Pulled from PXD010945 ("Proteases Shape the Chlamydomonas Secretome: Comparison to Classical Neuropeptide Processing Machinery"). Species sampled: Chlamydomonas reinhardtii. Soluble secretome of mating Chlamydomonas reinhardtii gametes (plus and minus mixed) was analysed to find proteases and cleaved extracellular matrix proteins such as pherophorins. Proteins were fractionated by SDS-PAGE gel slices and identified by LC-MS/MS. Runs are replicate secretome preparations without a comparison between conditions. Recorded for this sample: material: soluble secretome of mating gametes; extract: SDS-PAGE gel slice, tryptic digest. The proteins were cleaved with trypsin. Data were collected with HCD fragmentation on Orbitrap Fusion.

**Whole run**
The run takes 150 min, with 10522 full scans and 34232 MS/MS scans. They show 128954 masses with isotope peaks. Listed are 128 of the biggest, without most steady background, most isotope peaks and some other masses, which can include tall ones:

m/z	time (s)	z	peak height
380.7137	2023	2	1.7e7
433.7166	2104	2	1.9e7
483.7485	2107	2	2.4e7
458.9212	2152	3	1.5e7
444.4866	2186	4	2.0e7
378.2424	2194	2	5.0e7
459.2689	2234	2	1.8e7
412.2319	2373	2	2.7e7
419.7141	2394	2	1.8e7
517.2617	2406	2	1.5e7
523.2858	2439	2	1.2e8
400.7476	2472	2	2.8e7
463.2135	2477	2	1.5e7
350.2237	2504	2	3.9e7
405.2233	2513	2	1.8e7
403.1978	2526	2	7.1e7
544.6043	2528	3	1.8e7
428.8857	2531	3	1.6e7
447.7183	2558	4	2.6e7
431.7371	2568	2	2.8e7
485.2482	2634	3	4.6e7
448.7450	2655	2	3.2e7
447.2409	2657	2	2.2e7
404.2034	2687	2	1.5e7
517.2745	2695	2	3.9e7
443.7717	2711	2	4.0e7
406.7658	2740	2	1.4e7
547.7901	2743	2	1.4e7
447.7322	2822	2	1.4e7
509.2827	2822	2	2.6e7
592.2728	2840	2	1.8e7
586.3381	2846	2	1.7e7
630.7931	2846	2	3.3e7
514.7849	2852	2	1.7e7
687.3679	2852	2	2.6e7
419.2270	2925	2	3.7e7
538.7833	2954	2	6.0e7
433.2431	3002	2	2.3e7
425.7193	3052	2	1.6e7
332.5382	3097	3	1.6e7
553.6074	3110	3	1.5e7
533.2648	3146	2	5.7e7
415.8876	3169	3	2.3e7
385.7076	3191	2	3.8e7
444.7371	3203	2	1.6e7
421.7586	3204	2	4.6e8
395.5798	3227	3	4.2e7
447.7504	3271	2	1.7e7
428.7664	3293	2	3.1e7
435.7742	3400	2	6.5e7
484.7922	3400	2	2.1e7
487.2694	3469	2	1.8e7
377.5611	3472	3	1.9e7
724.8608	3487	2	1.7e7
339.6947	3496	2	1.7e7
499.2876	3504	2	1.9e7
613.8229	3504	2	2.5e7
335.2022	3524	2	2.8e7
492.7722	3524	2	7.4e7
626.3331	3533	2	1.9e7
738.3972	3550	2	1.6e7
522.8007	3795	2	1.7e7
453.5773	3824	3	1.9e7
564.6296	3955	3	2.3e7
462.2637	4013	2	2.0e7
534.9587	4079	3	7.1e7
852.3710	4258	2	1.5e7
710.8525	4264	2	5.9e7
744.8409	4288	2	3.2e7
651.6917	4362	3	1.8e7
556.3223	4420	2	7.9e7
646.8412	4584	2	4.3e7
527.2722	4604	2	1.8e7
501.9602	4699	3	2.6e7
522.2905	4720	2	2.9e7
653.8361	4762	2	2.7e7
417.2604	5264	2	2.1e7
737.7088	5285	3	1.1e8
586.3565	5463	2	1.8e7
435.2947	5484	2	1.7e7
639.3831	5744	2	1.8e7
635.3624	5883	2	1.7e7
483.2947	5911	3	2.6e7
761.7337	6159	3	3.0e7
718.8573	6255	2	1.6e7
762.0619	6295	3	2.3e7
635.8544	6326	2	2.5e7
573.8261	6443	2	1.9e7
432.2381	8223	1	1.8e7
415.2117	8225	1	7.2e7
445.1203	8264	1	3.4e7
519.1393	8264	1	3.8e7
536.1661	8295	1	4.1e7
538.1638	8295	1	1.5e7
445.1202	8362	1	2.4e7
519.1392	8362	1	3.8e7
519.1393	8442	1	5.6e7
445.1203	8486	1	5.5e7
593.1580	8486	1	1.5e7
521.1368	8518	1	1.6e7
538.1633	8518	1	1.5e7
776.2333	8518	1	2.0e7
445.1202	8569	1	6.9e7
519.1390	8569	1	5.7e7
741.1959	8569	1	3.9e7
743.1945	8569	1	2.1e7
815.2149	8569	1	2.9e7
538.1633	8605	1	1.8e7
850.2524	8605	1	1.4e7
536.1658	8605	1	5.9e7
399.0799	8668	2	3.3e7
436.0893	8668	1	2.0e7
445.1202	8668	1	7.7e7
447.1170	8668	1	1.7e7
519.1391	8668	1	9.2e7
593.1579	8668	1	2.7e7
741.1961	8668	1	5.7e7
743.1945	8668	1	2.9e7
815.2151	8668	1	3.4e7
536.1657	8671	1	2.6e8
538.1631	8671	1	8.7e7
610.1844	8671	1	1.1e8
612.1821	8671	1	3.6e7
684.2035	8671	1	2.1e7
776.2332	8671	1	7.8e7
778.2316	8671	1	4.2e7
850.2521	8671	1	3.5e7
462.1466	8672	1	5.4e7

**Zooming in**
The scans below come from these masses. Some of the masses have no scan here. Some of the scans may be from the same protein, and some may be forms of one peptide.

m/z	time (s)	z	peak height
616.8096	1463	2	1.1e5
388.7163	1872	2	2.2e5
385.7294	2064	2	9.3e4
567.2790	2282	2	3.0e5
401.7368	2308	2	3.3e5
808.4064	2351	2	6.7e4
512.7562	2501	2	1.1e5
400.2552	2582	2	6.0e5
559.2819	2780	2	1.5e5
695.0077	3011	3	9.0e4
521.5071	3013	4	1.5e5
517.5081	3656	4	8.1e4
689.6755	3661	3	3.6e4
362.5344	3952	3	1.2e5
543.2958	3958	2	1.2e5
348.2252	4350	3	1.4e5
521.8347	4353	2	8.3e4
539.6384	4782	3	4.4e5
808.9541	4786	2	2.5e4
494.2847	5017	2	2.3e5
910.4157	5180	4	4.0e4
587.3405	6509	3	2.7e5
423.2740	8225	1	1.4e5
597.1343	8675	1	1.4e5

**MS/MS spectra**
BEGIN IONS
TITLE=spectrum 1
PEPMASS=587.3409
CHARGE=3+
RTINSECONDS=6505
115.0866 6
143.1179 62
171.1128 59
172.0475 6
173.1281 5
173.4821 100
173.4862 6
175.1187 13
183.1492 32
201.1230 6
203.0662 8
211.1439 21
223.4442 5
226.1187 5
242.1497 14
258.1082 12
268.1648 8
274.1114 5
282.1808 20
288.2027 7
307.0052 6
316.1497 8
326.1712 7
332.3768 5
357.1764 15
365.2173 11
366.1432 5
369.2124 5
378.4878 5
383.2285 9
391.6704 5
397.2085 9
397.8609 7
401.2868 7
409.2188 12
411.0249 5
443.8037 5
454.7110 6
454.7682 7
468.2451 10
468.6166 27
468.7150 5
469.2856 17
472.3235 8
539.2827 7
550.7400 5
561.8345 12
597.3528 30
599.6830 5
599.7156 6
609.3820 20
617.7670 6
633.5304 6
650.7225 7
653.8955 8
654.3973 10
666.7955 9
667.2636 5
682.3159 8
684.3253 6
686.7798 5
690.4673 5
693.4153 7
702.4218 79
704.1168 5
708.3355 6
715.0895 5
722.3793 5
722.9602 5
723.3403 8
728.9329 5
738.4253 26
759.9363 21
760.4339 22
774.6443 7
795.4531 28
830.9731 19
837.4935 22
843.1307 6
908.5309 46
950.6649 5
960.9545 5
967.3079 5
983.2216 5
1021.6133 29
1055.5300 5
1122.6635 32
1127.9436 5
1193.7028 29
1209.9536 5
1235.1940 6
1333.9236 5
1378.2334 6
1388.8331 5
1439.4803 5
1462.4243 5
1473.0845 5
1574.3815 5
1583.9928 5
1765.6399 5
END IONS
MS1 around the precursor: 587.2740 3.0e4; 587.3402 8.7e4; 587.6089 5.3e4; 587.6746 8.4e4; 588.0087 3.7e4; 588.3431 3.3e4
Best hit: VAADPLATLAVEHALLR
Reliability: very strong, 99%
Peaks accounted for:
ion	m/z
a2	143.1179
b2	171.1128
y1	175.1187
internal PL-28	183.1492
internal PL	211.1439
b3	242.1497
internal AAD	258.1082
internal PLA	282.1808
y2	288.2027
internal DPL	326.1712
b4	357.1764
internal PLAT	383.2285
internal ADPL	397.2085
y3	401.2868
y8^2	454.7682
y4	472.3235
y10^2	561.8345
y11^2	597.3528
y5	609.3820
y12^2	653.8955
y12^2 isotope	654.3973
y13-18^2	693.4153
y13^2	702.4218
y6	738.4253
y14^2	759.9363
y14^2 isotope	760.4339
y15^2	795.4531
y16^2	830.9731
y7	837.4935
y8	908.5309
y9	1021.6133
y10	1122.6635
y11	1193.7028

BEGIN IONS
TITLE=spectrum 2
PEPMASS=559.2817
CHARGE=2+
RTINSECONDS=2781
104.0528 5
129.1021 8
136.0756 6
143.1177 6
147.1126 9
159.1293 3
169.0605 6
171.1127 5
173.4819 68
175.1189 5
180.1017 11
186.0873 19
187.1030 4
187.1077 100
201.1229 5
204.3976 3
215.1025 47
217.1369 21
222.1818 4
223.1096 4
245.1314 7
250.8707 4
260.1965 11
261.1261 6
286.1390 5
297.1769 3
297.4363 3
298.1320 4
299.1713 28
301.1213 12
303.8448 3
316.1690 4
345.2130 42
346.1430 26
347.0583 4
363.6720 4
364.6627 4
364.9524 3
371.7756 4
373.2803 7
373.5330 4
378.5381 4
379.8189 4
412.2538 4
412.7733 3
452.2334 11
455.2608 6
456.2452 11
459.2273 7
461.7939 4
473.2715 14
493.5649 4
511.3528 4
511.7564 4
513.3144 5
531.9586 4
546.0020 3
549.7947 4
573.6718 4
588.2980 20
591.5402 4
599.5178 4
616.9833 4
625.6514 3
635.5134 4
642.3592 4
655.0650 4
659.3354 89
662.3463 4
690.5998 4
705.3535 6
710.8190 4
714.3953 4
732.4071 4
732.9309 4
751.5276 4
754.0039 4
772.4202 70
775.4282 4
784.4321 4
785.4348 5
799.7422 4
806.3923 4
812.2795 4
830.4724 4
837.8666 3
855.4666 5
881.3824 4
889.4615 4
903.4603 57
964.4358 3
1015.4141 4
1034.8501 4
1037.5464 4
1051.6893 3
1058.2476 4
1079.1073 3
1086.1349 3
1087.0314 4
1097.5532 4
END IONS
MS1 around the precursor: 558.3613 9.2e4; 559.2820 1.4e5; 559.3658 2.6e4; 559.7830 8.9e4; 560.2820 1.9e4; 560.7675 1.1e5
Best hit: DVMLADQPTK
Reliability: very strong, 99%
Peaks accounted for:
ion	m/z
immonium M	104.0528
y1-18	129.1021
y1	147.1126
a2	187.1077
b2	215.1025
internal ML-28	217.1369
internal ML	245.1314
y5-17^2	286.1390
internal MLA	316.1690
y3	345.2130
b3	346.1430
y8^2	452.2334
y4-18	455.2608
y4-17	456.2452
b4	459.2273
y4	473.2715
y5	588.2980
y6	659.3354
y7	772.4202
y8	903.4603

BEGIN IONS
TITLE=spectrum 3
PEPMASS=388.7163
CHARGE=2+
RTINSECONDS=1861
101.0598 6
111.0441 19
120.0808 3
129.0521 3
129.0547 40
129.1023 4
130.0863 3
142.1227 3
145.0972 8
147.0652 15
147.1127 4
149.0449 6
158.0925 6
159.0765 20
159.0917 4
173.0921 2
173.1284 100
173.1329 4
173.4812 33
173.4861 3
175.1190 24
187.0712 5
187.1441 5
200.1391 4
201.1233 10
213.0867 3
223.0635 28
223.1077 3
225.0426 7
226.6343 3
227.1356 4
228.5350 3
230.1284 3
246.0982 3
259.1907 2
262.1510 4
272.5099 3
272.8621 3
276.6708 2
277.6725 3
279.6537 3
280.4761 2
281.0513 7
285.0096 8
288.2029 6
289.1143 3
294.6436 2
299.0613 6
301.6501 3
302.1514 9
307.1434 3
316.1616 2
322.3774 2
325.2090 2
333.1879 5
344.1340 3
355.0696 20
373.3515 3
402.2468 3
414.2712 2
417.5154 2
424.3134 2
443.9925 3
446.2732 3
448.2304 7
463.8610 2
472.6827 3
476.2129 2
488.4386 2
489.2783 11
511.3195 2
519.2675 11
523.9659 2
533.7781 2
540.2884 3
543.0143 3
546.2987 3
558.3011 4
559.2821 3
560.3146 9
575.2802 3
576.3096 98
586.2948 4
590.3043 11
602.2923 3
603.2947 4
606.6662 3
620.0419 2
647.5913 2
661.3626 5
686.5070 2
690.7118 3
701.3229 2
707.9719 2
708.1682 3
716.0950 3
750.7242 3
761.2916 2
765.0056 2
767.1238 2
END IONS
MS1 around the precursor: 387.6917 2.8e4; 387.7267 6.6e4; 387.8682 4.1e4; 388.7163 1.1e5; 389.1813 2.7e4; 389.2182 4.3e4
Best hit: SLSSNLR
Reliability: strong, 95%
Peaks accounted for:
ion	m/z
y1-17	158.0925
a2	173.1284
y1	175.1190
b2	201.1233
y5-18^2	279.6537
y2	288.2029
internal SSN	289.1143
y3	402.2468
y4	489.2783
y5-18	558.3011
y5-17	559.2821
y5	576.3096
Probably co-isolated: LTNITGR/2 at m/z 387.73, with y3 333.1879, y4 446.2732, y5 560.3146, y6 661.3626

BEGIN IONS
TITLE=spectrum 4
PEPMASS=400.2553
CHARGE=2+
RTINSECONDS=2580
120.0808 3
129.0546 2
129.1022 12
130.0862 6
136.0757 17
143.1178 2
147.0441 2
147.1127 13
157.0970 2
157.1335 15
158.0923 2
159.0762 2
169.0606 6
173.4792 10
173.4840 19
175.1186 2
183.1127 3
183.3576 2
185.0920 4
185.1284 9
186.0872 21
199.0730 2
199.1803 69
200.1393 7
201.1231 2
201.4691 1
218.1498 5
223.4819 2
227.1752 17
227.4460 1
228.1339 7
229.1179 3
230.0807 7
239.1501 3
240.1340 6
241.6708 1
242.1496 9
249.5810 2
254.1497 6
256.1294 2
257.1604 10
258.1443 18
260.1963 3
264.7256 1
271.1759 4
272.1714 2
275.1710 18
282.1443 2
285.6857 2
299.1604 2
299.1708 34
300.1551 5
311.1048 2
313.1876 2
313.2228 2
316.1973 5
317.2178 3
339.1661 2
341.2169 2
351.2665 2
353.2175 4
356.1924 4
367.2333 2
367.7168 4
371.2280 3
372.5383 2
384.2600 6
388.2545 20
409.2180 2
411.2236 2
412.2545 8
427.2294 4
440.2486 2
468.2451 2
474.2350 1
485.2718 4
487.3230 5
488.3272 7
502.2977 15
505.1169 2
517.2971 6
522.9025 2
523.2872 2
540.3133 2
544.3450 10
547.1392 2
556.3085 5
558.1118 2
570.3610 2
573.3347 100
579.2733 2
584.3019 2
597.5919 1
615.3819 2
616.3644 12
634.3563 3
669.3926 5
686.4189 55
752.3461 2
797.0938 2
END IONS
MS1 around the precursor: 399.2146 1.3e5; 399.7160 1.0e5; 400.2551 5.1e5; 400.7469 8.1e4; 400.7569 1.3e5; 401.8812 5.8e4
Best hit: ILANLQK
Reliability: strong, 90%
Peaks accounted for:
ion	m/z
y1-18	129.1022
y1-17	130.0862
y1	147.1127
internal LA-28	157.1335
internal AN-28	158.0923
internal LA	185.1284
internal AN	186.0872
a2	199.1803
internal NL-28	200.1393
b2	227.1752
internal NL	228.1339
internal LQ	242.1496
y2-18	257.1604
y2-17	258.1443
y2	275.1710
internal LAN	299.1708
internal NLQ	356.1924
y3-17	371.2280
a4	384.2600
y3	388.2545
b4	412.2545
internal ANLQ	427.2294
y4-17	485.2718
y4	502.2977
y5-17	556.3085
y5	573.3347
y6-17	669.3926
y6	686.4189

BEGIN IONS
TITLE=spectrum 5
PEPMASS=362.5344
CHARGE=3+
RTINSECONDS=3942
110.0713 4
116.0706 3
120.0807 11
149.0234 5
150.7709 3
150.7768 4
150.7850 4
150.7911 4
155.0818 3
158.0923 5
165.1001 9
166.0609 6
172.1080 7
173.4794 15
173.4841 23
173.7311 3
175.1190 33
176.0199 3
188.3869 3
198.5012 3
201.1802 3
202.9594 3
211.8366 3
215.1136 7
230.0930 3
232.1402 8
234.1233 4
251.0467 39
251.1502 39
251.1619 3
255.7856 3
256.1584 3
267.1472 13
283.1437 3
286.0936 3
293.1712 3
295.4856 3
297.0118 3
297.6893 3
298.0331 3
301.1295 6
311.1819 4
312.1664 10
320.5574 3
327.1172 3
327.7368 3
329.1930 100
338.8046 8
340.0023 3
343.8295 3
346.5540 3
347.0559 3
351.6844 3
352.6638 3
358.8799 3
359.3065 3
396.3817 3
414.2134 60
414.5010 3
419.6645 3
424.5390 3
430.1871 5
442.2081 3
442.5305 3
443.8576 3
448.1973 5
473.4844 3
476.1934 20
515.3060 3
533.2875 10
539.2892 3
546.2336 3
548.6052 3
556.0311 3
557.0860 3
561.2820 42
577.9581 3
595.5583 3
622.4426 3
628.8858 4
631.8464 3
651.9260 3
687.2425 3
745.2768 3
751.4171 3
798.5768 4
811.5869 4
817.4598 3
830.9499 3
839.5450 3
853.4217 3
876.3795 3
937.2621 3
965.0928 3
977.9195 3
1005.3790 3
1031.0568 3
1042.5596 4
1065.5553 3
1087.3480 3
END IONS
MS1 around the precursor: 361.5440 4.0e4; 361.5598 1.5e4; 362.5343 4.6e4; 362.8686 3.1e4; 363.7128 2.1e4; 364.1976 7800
Best hit: IHYFPVPGR
Reliability: very strong, 99%
Peaks accounted for:
ion	m/z
immonium H	110.0713
immonium F	120.0807
internal PG	155.0818
y1-17	158.0923
y3^2	165.1001
y1	175.1190
y2-17	215.1136
y2	232.1402
b2	251.1502
internal HY	301.1295
y3-18	311.1819
y3-17	312.1664
y3	329.1930
b3	414.2134
internal HYF	448.1973
a4	533.2875
b4	561.2820

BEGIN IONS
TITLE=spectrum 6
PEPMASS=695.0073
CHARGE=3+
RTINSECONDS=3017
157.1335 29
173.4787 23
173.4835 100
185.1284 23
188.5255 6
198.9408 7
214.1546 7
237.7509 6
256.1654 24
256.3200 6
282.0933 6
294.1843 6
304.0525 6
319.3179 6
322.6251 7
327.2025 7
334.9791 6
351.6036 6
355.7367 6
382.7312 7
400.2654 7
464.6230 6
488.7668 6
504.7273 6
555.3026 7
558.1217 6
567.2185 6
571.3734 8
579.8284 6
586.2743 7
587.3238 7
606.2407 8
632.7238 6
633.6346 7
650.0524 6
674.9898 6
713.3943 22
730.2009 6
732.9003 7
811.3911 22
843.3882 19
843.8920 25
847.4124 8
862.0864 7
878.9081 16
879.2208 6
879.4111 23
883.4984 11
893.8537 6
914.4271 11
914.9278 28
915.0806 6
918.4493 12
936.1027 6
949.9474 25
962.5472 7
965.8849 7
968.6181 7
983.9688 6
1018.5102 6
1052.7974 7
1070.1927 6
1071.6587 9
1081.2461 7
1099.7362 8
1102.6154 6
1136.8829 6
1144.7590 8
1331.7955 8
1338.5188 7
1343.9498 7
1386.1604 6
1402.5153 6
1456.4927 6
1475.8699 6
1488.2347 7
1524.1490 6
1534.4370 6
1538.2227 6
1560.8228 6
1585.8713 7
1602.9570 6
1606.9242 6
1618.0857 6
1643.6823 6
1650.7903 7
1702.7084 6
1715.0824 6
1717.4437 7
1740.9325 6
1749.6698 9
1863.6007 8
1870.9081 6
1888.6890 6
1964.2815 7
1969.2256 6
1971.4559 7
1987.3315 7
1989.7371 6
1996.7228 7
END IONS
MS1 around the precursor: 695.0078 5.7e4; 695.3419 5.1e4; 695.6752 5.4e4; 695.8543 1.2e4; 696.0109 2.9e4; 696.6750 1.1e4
Best hit: ALAAAGC(+57.02)DVSM(+15.99)HGLPTDRPK
Reliability: strong, 90%
Peaks accounted for:
ion	m/z
a2	157.1335
b2	185.1284
b3	256.1654
b4	327.2025
y3	400.2654
y18^3	633.6346
y6	713.3943
y15-64^2	811.3911
y15^2	843.3882
y15^2 isotope	843.8920
y16^2	878.9081
y16^2 isotope	879.4111
y8	883.4984
y17^2	914.4271
y18^2	949.9474

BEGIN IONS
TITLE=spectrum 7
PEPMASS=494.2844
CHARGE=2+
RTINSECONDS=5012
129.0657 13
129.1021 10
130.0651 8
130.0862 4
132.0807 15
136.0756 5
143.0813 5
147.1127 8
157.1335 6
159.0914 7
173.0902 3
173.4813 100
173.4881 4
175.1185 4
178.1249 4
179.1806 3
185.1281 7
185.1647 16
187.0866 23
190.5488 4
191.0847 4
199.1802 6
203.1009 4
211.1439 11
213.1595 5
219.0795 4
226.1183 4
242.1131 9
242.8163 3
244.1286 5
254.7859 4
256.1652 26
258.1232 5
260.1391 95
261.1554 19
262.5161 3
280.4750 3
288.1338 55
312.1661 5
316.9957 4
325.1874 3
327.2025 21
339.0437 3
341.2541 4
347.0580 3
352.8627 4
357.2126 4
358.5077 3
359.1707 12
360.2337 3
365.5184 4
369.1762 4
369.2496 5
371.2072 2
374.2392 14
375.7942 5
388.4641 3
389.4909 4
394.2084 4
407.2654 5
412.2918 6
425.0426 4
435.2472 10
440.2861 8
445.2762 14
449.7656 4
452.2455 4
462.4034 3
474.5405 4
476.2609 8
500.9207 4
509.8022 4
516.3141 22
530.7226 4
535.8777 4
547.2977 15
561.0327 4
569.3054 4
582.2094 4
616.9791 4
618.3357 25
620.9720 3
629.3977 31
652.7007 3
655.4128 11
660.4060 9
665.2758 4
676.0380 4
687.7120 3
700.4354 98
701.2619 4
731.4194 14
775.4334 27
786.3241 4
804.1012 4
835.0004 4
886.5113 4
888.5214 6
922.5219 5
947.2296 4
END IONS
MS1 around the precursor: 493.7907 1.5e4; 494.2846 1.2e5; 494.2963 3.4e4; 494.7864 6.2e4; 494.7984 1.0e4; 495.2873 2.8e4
Best hit: TWALAALNK
Reliability: very strong, 99%
Peaks accounted for:
ion	m/z
y1-18	129.1021
y1-17	130.0862
y1	147.1127
immonium W	159.0914
y2-17	244.1286
internal ALA	256.1652
a2	260.1391
y2	261.1554
b2	288.1338
internal ALAA	327.2025
y3-17	357.2126
b3	359.1707
internal LAAL	369.2496
internal WAL	371.2072
y3	374.2392
y8-17^2	435.2472
y4	445.2762
y5	516.3141
y6	629.3977
y7	700.4354
y8	886.5113

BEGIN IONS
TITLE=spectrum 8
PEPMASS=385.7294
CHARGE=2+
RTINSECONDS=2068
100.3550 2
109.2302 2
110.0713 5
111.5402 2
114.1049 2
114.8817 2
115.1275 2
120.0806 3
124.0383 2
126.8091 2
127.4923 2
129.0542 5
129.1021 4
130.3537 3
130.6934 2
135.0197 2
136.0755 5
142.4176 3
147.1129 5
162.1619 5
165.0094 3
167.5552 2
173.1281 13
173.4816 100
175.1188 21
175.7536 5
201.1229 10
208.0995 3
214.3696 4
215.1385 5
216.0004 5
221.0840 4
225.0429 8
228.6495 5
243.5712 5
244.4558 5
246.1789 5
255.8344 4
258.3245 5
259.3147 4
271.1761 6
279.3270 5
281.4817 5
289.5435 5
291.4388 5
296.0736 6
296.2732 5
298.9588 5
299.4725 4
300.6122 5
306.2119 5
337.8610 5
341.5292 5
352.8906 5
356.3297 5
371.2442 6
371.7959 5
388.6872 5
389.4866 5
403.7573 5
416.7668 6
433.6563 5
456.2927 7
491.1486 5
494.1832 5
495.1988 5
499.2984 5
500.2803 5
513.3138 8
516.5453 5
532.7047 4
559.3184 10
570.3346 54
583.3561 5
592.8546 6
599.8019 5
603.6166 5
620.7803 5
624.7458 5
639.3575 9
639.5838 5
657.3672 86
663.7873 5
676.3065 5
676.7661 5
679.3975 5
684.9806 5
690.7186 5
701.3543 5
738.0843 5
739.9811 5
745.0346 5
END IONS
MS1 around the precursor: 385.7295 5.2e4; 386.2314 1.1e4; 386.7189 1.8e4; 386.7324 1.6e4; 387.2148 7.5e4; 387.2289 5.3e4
Best hit: ISGGPALR
Reliability: strong, 85%
Peaks accounted for:
ion	m/z
a2	173.1281
y1	175.1188
b2	201.1229
y4^2	228.6495
y2-17	271.1761
y4	456.2927
y5	513.3138
y6	570.3346
y7-18	639.3575
y7	657.3672

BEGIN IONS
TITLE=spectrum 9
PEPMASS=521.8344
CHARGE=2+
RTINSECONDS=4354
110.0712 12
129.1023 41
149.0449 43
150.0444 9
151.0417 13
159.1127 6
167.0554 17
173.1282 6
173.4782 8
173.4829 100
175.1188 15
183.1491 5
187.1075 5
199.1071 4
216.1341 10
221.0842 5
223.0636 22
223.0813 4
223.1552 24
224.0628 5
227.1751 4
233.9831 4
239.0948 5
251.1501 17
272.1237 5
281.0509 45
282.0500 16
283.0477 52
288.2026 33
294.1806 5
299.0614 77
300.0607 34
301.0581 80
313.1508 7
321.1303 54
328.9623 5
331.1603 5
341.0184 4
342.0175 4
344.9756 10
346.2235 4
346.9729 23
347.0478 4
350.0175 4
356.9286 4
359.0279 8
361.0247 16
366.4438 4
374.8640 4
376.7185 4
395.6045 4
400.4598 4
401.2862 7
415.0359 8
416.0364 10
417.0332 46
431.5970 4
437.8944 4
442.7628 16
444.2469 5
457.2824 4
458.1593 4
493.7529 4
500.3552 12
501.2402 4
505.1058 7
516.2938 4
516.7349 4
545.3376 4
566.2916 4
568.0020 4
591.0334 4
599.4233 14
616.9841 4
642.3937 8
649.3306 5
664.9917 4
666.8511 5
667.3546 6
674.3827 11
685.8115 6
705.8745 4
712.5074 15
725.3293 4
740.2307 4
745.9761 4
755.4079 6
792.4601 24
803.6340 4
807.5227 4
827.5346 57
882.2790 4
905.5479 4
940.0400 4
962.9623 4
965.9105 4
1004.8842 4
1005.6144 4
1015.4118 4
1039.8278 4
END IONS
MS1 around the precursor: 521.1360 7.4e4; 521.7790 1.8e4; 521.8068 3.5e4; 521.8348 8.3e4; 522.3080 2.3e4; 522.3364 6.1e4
Best hit: SKDLVVLLR
Reliability: strong, 90%
Peaks accounted for:
ion	m/z
y1	175.1188
b2-17	199.1071
b2	216.1341
y2	288.2026
b3-18	313.1508
b3	331.1603
y3	401.2862
b4	444.2469
y4	500.3552
y5	599.4233
y6	712.5074
y7	827.5346

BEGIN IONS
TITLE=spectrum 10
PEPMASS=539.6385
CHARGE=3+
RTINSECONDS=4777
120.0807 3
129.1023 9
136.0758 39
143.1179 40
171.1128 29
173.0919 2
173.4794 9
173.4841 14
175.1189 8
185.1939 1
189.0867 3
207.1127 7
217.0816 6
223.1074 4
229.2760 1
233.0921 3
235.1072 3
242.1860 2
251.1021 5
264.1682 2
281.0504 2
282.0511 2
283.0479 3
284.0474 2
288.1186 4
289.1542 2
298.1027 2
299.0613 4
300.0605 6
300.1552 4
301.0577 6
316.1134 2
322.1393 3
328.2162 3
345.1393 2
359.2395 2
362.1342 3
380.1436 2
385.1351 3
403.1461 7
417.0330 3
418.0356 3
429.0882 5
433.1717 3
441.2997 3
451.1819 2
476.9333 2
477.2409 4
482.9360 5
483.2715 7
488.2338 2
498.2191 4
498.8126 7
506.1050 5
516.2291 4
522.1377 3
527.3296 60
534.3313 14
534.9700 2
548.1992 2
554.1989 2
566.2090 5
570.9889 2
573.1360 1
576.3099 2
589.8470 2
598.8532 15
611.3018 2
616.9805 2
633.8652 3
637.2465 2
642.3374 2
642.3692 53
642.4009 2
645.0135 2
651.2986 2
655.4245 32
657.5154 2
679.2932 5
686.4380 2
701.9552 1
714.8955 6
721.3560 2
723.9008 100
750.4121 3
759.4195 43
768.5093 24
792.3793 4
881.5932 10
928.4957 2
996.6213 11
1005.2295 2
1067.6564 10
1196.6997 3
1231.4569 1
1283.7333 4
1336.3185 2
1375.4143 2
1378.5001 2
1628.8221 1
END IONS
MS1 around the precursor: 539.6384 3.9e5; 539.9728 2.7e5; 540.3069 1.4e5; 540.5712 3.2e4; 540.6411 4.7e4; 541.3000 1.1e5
Best hit: VAYSEADLLKPAAIR
Reliability: very strong, 99%
Peaks accounted for:
ion	m/z
immonium Y	136.0758
a2	143.1179
b2	171.1128
y1	175.1189
internal SE-28	189.0867
internal AY-28	207.1127
internal SE	217.0816
internal YS-28	223.1074
internal YS-18	233.0921
internal AY	235.1072
internal LK	242.1860
internal YS	251.1021
y5^2	264.1682
internal SEA	288.1186
internal EAD-18	298.1027
internal ADL	300.1552
internal EAD	316.1134
internal AYS	322.1393
y6^2	328.2162
y3	359.2395
internal YSE-18	362.1342
internal YSE	380.1436
internal SEAD	403.1461
y8^2	441.2997
internal AYSE	451.1819
y13^3	482.9360
y13^3 isotope	483.2715
y9^2	498.8126
y5	527.3296
y10^2	534.3313
y11-18^2	589.8470
y11^2	598.8532
y12^2	642.3692
y6	655.4245
y13-18^2	714.8955
y13^2	723.9008
y14-18^2	750.4121
y14^2	759.4195
y7	768.5093
y8	881.5932
y9	996.6213
y10	1067.6564
y11	1196.6997
y12	1283.7333

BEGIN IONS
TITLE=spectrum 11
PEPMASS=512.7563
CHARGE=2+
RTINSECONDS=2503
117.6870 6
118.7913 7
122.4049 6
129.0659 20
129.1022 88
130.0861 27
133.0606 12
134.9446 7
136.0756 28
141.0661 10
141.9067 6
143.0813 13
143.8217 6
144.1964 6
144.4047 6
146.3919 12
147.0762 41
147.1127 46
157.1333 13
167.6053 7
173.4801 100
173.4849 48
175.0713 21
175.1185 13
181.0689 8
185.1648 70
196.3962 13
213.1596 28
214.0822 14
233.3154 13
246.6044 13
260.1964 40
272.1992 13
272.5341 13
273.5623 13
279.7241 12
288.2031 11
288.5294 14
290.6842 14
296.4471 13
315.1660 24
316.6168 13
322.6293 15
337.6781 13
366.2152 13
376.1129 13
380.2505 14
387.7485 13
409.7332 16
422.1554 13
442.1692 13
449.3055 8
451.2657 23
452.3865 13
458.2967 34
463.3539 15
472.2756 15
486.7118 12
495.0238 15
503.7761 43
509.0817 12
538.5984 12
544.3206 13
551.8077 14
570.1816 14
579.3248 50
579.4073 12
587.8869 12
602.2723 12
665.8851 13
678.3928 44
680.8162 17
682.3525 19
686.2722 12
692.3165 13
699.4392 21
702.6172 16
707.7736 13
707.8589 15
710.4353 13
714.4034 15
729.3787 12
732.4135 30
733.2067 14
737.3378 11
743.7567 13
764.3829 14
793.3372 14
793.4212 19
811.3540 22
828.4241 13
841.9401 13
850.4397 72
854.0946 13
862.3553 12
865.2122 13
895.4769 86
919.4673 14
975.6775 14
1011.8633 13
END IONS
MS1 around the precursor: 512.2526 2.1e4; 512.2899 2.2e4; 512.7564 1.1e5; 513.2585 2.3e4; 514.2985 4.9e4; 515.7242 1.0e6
Best hit: SSGDVQYLR
Reliability: very strong, 99%
Peaks accounted for:
ion	m/z
immonium Y	136.0756
a2	147.0762
b2	175.0713
y1	175.1185
b3-18	214.0822
y2	288.2031
y3	451.2657
y4	579.3248
y5	678.3928
y6	793.4212
y7	850.4397
y8-18	919.4673

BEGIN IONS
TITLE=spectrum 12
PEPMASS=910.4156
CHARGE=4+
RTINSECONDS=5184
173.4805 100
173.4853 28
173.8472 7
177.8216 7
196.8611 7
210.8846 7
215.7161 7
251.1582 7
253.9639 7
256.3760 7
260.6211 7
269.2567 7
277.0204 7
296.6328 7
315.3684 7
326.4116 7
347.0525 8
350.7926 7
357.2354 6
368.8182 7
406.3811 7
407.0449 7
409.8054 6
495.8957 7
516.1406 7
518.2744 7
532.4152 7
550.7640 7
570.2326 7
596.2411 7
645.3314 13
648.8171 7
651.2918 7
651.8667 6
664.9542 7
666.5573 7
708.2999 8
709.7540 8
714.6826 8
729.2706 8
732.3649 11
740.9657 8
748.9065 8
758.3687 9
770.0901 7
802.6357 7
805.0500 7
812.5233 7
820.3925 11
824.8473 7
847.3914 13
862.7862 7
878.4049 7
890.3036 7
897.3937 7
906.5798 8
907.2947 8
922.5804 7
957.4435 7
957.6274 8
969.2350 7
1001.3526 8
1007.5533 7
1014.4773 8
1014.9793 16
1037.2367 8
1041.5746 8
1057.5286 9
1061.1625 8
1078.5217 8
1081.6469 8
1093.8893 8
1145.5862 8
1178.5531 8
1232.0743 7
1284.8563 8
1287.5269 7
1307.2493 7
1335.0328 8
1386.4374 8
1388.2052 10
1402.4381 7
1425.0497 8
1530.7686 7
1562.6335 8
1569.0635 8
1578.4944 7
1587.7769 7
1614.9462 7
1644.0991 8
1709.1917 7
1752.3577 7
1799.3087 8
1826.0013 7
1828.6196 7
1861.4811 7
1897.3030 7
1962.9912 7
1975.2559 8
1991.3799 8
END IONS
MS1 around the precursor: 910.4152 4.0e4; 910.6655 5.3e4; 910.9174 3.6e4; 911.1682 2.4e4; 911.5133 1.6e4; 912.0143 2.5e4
Best hit: VAFHTPQQQHGFNFPYQIGSADSM(+15.99)SDSPSSAQR
Reliability: weak, 60%
Peaks accounted for:
ion	m/z
y6	645.3314
y7	732.3649
b14^2	820.3925
y8	847.3914
b17^2	1014.4773
b17^2 isotope	1014.9793

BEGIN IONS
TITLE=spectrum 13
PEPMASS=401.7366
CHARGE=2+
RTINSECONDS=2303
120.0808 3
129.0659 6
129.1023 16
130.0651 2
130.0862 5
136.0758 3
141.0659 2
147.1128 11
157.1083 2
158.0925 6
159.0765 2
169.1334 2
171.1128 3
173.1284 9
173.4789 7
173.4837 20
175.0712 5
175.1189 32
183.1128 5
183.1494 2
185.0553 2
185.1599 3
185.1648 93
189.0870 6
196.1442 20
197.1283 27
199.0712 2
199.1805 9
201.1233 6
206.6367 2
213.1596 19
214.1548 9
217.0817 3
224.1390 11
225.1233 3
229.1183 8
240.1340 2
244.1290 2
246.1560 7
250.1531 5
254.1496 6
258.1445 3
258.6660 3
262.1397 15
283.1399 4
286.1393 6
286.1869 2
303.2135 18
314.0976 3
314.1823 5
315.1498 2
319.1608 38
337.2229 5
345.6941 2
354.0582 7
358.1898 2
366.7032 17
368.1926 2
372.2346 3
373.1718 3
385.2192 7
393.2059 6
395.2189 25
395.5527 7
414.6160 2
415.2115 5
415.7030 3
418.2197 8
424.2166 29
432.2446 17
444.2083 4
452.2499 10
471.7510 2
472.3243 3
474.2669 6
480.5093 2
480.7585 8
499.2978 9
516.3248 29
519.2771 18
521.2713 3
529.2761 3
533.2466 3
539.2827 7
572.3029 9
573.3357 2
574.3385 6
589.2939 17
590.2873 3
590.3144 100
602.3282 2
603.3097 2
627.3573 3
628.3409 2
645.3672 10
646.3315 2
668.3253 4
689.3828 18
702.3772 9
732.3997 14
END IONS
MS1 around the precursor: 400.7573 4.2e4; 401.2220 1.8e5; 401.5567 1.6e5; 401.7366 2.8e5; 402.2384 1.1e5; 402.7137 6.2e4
Best hit: LVASIGDK
Reliability: very strong, 99%
Peaks accounted for:
ion	m/z
y1-18	129.1023
y1-17	130.0862
y1	147.1128
a2	185.1648
b2	213.1596
internal VAS-18	240.1340
y2-18	244.1290
internal VAS	258.1445
y2	262.1397
internal IGD	286.1393
y3	319.1608
internal SIGD	373.1718
y4	432.2446
y5	519.2771
y6-18	572.3029
y6	590.3144
y7	689.3828

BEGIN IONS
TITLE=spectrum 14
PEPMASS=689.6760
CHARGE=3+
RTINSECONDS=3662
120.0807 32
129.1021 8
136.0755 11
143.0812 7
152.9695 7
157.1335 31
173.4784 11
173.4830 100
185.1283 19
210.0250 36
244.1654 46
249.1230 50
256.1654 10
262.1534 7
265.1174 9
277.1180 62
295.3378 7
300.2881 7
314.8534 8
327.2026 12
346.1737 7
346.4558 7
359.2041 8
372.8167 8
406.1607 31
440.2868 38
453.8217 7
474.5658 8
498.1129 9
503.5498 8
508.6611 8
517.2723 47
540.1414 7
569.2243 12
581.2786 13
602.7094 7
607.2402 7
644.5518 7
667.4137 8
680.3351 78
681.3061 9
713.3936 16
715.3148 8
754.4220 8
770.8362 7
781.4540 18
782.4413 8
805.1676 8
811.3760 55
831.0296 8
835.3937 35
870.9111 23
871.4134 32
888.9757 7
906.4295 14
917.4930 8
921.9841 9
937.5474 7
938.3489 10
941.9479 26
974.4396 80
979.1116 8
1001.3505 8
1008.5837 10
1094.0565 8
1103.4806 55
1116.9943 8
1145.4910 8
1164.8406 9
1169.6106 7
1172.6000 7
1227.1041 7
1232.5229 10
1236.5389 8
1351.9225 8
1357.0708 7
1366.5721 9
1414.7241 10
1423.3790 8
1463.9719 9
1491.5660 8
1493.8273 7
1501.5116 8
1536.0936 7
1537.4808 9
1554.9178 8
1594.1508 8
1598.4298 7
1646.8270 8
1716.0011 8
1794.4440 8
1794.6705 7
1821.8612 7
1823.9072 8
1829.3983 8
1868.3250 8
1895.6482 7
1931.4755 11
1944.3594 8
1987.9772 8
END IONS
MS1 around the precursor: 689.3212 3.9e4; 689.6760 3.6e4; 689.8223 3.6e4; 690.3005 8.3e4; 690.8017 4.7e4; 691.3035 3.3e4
Relative to scan 6, this peptide measures about 15.99 Da lighter. The peaks in common include scan 6's b2, b3, b4 and y6. Shifted by that mass, divided by the ion's charge: that scan's y15^2 to 835.3937, y16^2 to 870.9111, y17^2 to 906.4295, y18^2 to 941.9479.
Best hit: ALAAAGC(+57.02)DVSMHGLPTDRPK
Reliability: strong, 90%
Peaks accounted for:
ion	m/z
y1-18	129.1021
a2	157.1335
b2	185.1283
y2	244.1654
b3	256.1654
b4	327.2026
y6	713.3936
b9-18	811.3760
y15^2	835.3937
y16^2	870.9111
y16^2 isotope	871.4134
y17^2	906.4295
y18^2	941.9479
Probably co-isolated: FEEYMYGTSPR/2 at m/z 690.30, with b2 277.1180, y3 359.2041, b3 406.1607, y5 517.2723, b4 569.2243, y6 680.3351, y8 974.4396, y9 1103.4806, y10 1232.5229

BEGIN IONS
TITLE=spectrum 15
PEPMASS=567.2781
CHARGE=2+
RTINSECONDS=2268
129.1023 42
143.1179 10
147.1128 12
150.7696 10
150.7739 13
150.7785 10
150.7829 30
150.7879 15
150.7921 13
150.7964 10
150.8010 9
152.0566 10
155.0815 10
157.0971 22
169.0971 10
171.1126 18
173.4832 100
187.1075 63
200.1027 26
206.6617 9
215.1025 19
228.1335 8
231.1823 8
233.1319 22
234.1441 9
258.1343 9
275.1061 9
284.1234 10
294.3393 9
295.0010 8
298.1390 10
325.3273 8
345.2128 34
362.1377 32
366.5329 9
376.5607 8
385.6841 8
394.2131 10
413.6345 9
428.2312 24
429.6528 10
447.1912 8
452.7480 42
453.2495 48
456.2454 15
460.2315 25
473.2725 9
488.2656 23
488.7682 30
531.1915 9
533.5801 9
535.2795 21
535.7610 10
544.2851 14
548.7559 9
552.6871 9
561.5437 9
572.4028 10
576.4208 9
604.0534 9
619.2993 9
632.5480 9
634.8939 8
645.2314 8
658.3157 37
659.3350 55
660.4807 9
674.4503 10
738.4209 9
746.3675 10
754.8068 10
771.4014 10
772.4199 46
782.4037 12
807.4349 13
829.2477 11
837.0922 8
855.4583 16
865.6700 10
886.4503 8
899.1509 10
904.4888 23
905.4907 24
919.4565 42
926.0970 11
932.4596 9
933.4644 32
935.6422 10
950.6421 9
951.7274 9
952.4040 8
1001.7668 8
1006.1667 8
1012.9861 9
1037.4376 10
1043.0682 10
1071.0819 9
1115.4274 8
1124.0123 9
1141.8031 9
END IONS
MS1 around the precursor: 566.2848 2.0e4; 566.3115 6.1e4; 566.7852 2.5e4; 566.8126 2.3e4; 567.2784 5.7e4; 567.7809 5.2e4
Against scan 2, this peptide measures about 15.99 Da heavier. Recurring here: that scan's b2, y1, y3, y4, y6 and y7. Moved by the same mass, divided by the ion's charge: that scan's b3 to 362.1377, y8 to 919.4565, y8^2 to 460.2315.
Best hit: DVM(+15.99)LADQPTK
Reliability: very strong, 99%
Peaks accounted for:
ion	m/z
y1-18	129.1023
y1	147.1128
a2	187.1075
b2	215.1025
b3-64	298.1390
y3	345.2128
b3	362.1377
y8-64^2	428.2312
internal M(+15.99)LAD	447.1912
y4-17	456.2454
y8^2	460.2315
y4	473.2725
precursor-64^2	535.2795
y6	659.3350
y7	772.4199
y8-64	855.4583
y8	919.4565

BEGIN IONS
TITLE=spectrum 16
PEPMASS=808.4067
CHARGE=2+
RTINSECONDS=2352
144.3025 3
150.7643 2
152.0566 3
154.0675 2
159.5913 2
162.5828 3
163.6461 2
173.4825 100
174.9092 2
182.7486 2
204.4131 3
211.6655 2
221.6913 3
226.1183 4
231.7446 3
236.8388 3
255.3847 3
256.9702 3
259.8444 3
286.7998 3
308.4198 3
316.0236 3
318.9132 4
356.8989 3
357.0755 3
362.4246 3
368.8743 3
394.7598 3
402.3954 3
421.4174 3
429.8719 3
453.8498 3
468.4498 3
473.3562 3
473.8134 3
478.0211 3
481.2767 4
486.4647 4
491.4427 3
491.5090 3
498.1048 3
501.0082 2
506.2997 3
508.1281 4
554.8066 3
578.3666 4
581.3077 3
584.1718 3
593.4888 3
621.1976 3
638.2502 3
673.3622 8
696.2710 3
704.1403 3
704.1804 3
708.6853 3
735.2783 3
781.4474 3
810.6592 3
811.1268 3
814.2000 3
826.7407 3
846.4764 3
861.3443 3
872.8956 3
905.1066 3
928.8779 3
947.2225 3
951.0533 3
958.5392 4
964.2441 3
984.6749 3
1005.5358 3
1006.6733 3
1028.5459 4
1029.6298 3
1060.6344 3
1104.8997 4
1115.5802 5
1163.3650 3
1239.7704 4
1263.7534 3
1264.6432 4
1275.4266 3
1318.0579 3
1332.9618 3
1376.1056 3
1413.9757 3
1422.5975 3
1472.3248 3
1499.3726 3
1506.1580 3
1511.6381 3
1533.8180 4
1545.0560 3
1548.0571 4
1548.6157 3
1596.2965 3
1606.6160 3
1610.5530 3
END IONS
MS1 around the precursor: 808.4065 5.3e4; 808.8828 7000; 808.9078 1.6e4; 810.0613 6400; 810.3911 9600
Best hit: PGASSTSGGGALPAASATR
Reliability: weak, 55%
Peaks accounted for:
ion	m/z
b3	226.1183
y7	673.3622
y12	1028.5459
y13	1115.5802

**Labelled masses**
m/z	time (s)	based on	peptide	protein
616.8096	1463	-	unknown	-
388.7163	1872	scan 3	SLSSNLR	Uncharacterized protein (A0A2K3DTX5)
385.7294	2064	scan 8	ISGGPALR	Probable ubiquitin carboxyl-terminal hydrolase MINDY-4 (A0A2K3DQ08)
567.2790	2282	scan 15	DVM(+15.99)LADQPTK	3-oxoacyl-[acyl-carrier-protein] reductase (A8JDL8)
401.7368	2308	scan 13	LVASIGDK	Uncharacterized protein (A8JBE2)
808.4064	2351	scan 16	PGASSTSGGGALPAASATR (uncertain)	Coatomer subunit gamma (A0A2K3DRN1), if the peptide is right
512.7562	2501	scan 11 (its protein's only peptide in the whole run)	SSGDVQYLR	Lysosomal Pro-X carboxypeptidase (A0A2K3D991) (rests on one peptide)
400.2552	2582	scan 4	ILANLQK	Phosphoribosylaminoimidazole-succinocarboxamide synthase, chloroplastic (A8JBQ5)
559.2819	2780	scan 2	DVMLADQPTK	3-oxoacyl-[acyl-carrier-protein] reductase (A8JDL8)
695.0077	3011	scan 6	ALAAAGC(+57.02)DVSM(+15.99)HGLPTDRPK	3-oxoacyl-[acyl-carrier-protein] reductase (A8JDL8)
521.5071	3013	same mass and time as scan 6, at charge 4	ALAAAGC(+57.02)DVSM(+15.99)HGLPTDRPK	3-oxoacyl-[acyl-carrier-protein] reductase (A8JDL8)
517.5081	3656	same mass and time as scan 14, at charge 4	ALAAAGC(+57.02)DVSMHGLPTDRPK	3-oxoacyl-[acyl-carrier-protein] reductase (A8JDL8)
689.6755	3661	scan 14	ALAAAGC(+57.02)DVSMHGLPTDRPK	3-oxoacyl-[acyl-carrier-protein] reductase (A8JDL8)
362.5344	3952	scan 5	IHYFPVPGR	Uncharacterized protein (A8JBE2)
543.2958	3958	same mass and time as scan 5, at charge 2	IHYFPVPGR	Uncharacterized protein (A8JBE2)
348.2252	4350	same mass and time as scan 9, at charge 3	SKDLVVLLR	Uncharacterized protein (A0A2K3DTX5)
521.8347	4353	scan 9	SKDLVVLLR	Uncharacterized protein (A0A2K3DTX5)
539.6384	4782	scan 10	VAYSEADLLKPAAIR	3-oxoacyl-[acyl-carrier-protein] reductase (A8JDL8)
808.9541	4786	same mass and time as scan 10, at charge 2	VAYSEADLLKPAAIR	3-oxoacyl-[acyl-carrier-protein] reductase (A8JDL8)
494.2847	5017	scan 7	TWALAALNK	Uncharacterized protein (A0A2K3DTX5)
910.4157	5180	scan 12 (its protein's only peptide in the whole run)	VAFHTPQQQHGFNFPYQIGSADSM(+15.99)SDSPSSAQR (uncertain)	Protein phosphatase (A8HY41), if the peptide is right (rests on one peptide)
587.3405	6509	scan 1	VAADPLATLAVEHALLR	Uncharacterized protein (A0A2K3DTX5)
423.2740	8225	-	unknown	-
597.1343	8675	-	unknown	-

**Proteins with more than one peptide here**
- Scans 1, 3, 7 and 9: 4 peptides of Uncharacterized protein (CHLRE_04g213050v5, A0A2K3DTX5). These scans cover residues 105-111, 147-163, 168-176 and 179-187 of its 245 residues.
- Scans 2, 6, 10, 14 and 15: 3 peptides of 3-oxoacyl-[acyl-carrier-protein] reductase (CHLRE_12g495850v5, A8JDL8). These scans cover residues 28-47, 63-77 and 220-229 of its 266 residues.
- Scans 5 and 13: 2 peptides of Uncharacterized protein (CHLRE_16g670973v5, A8JBE2). These scans cover residues 5-13 and 135-142 of its 214 residues.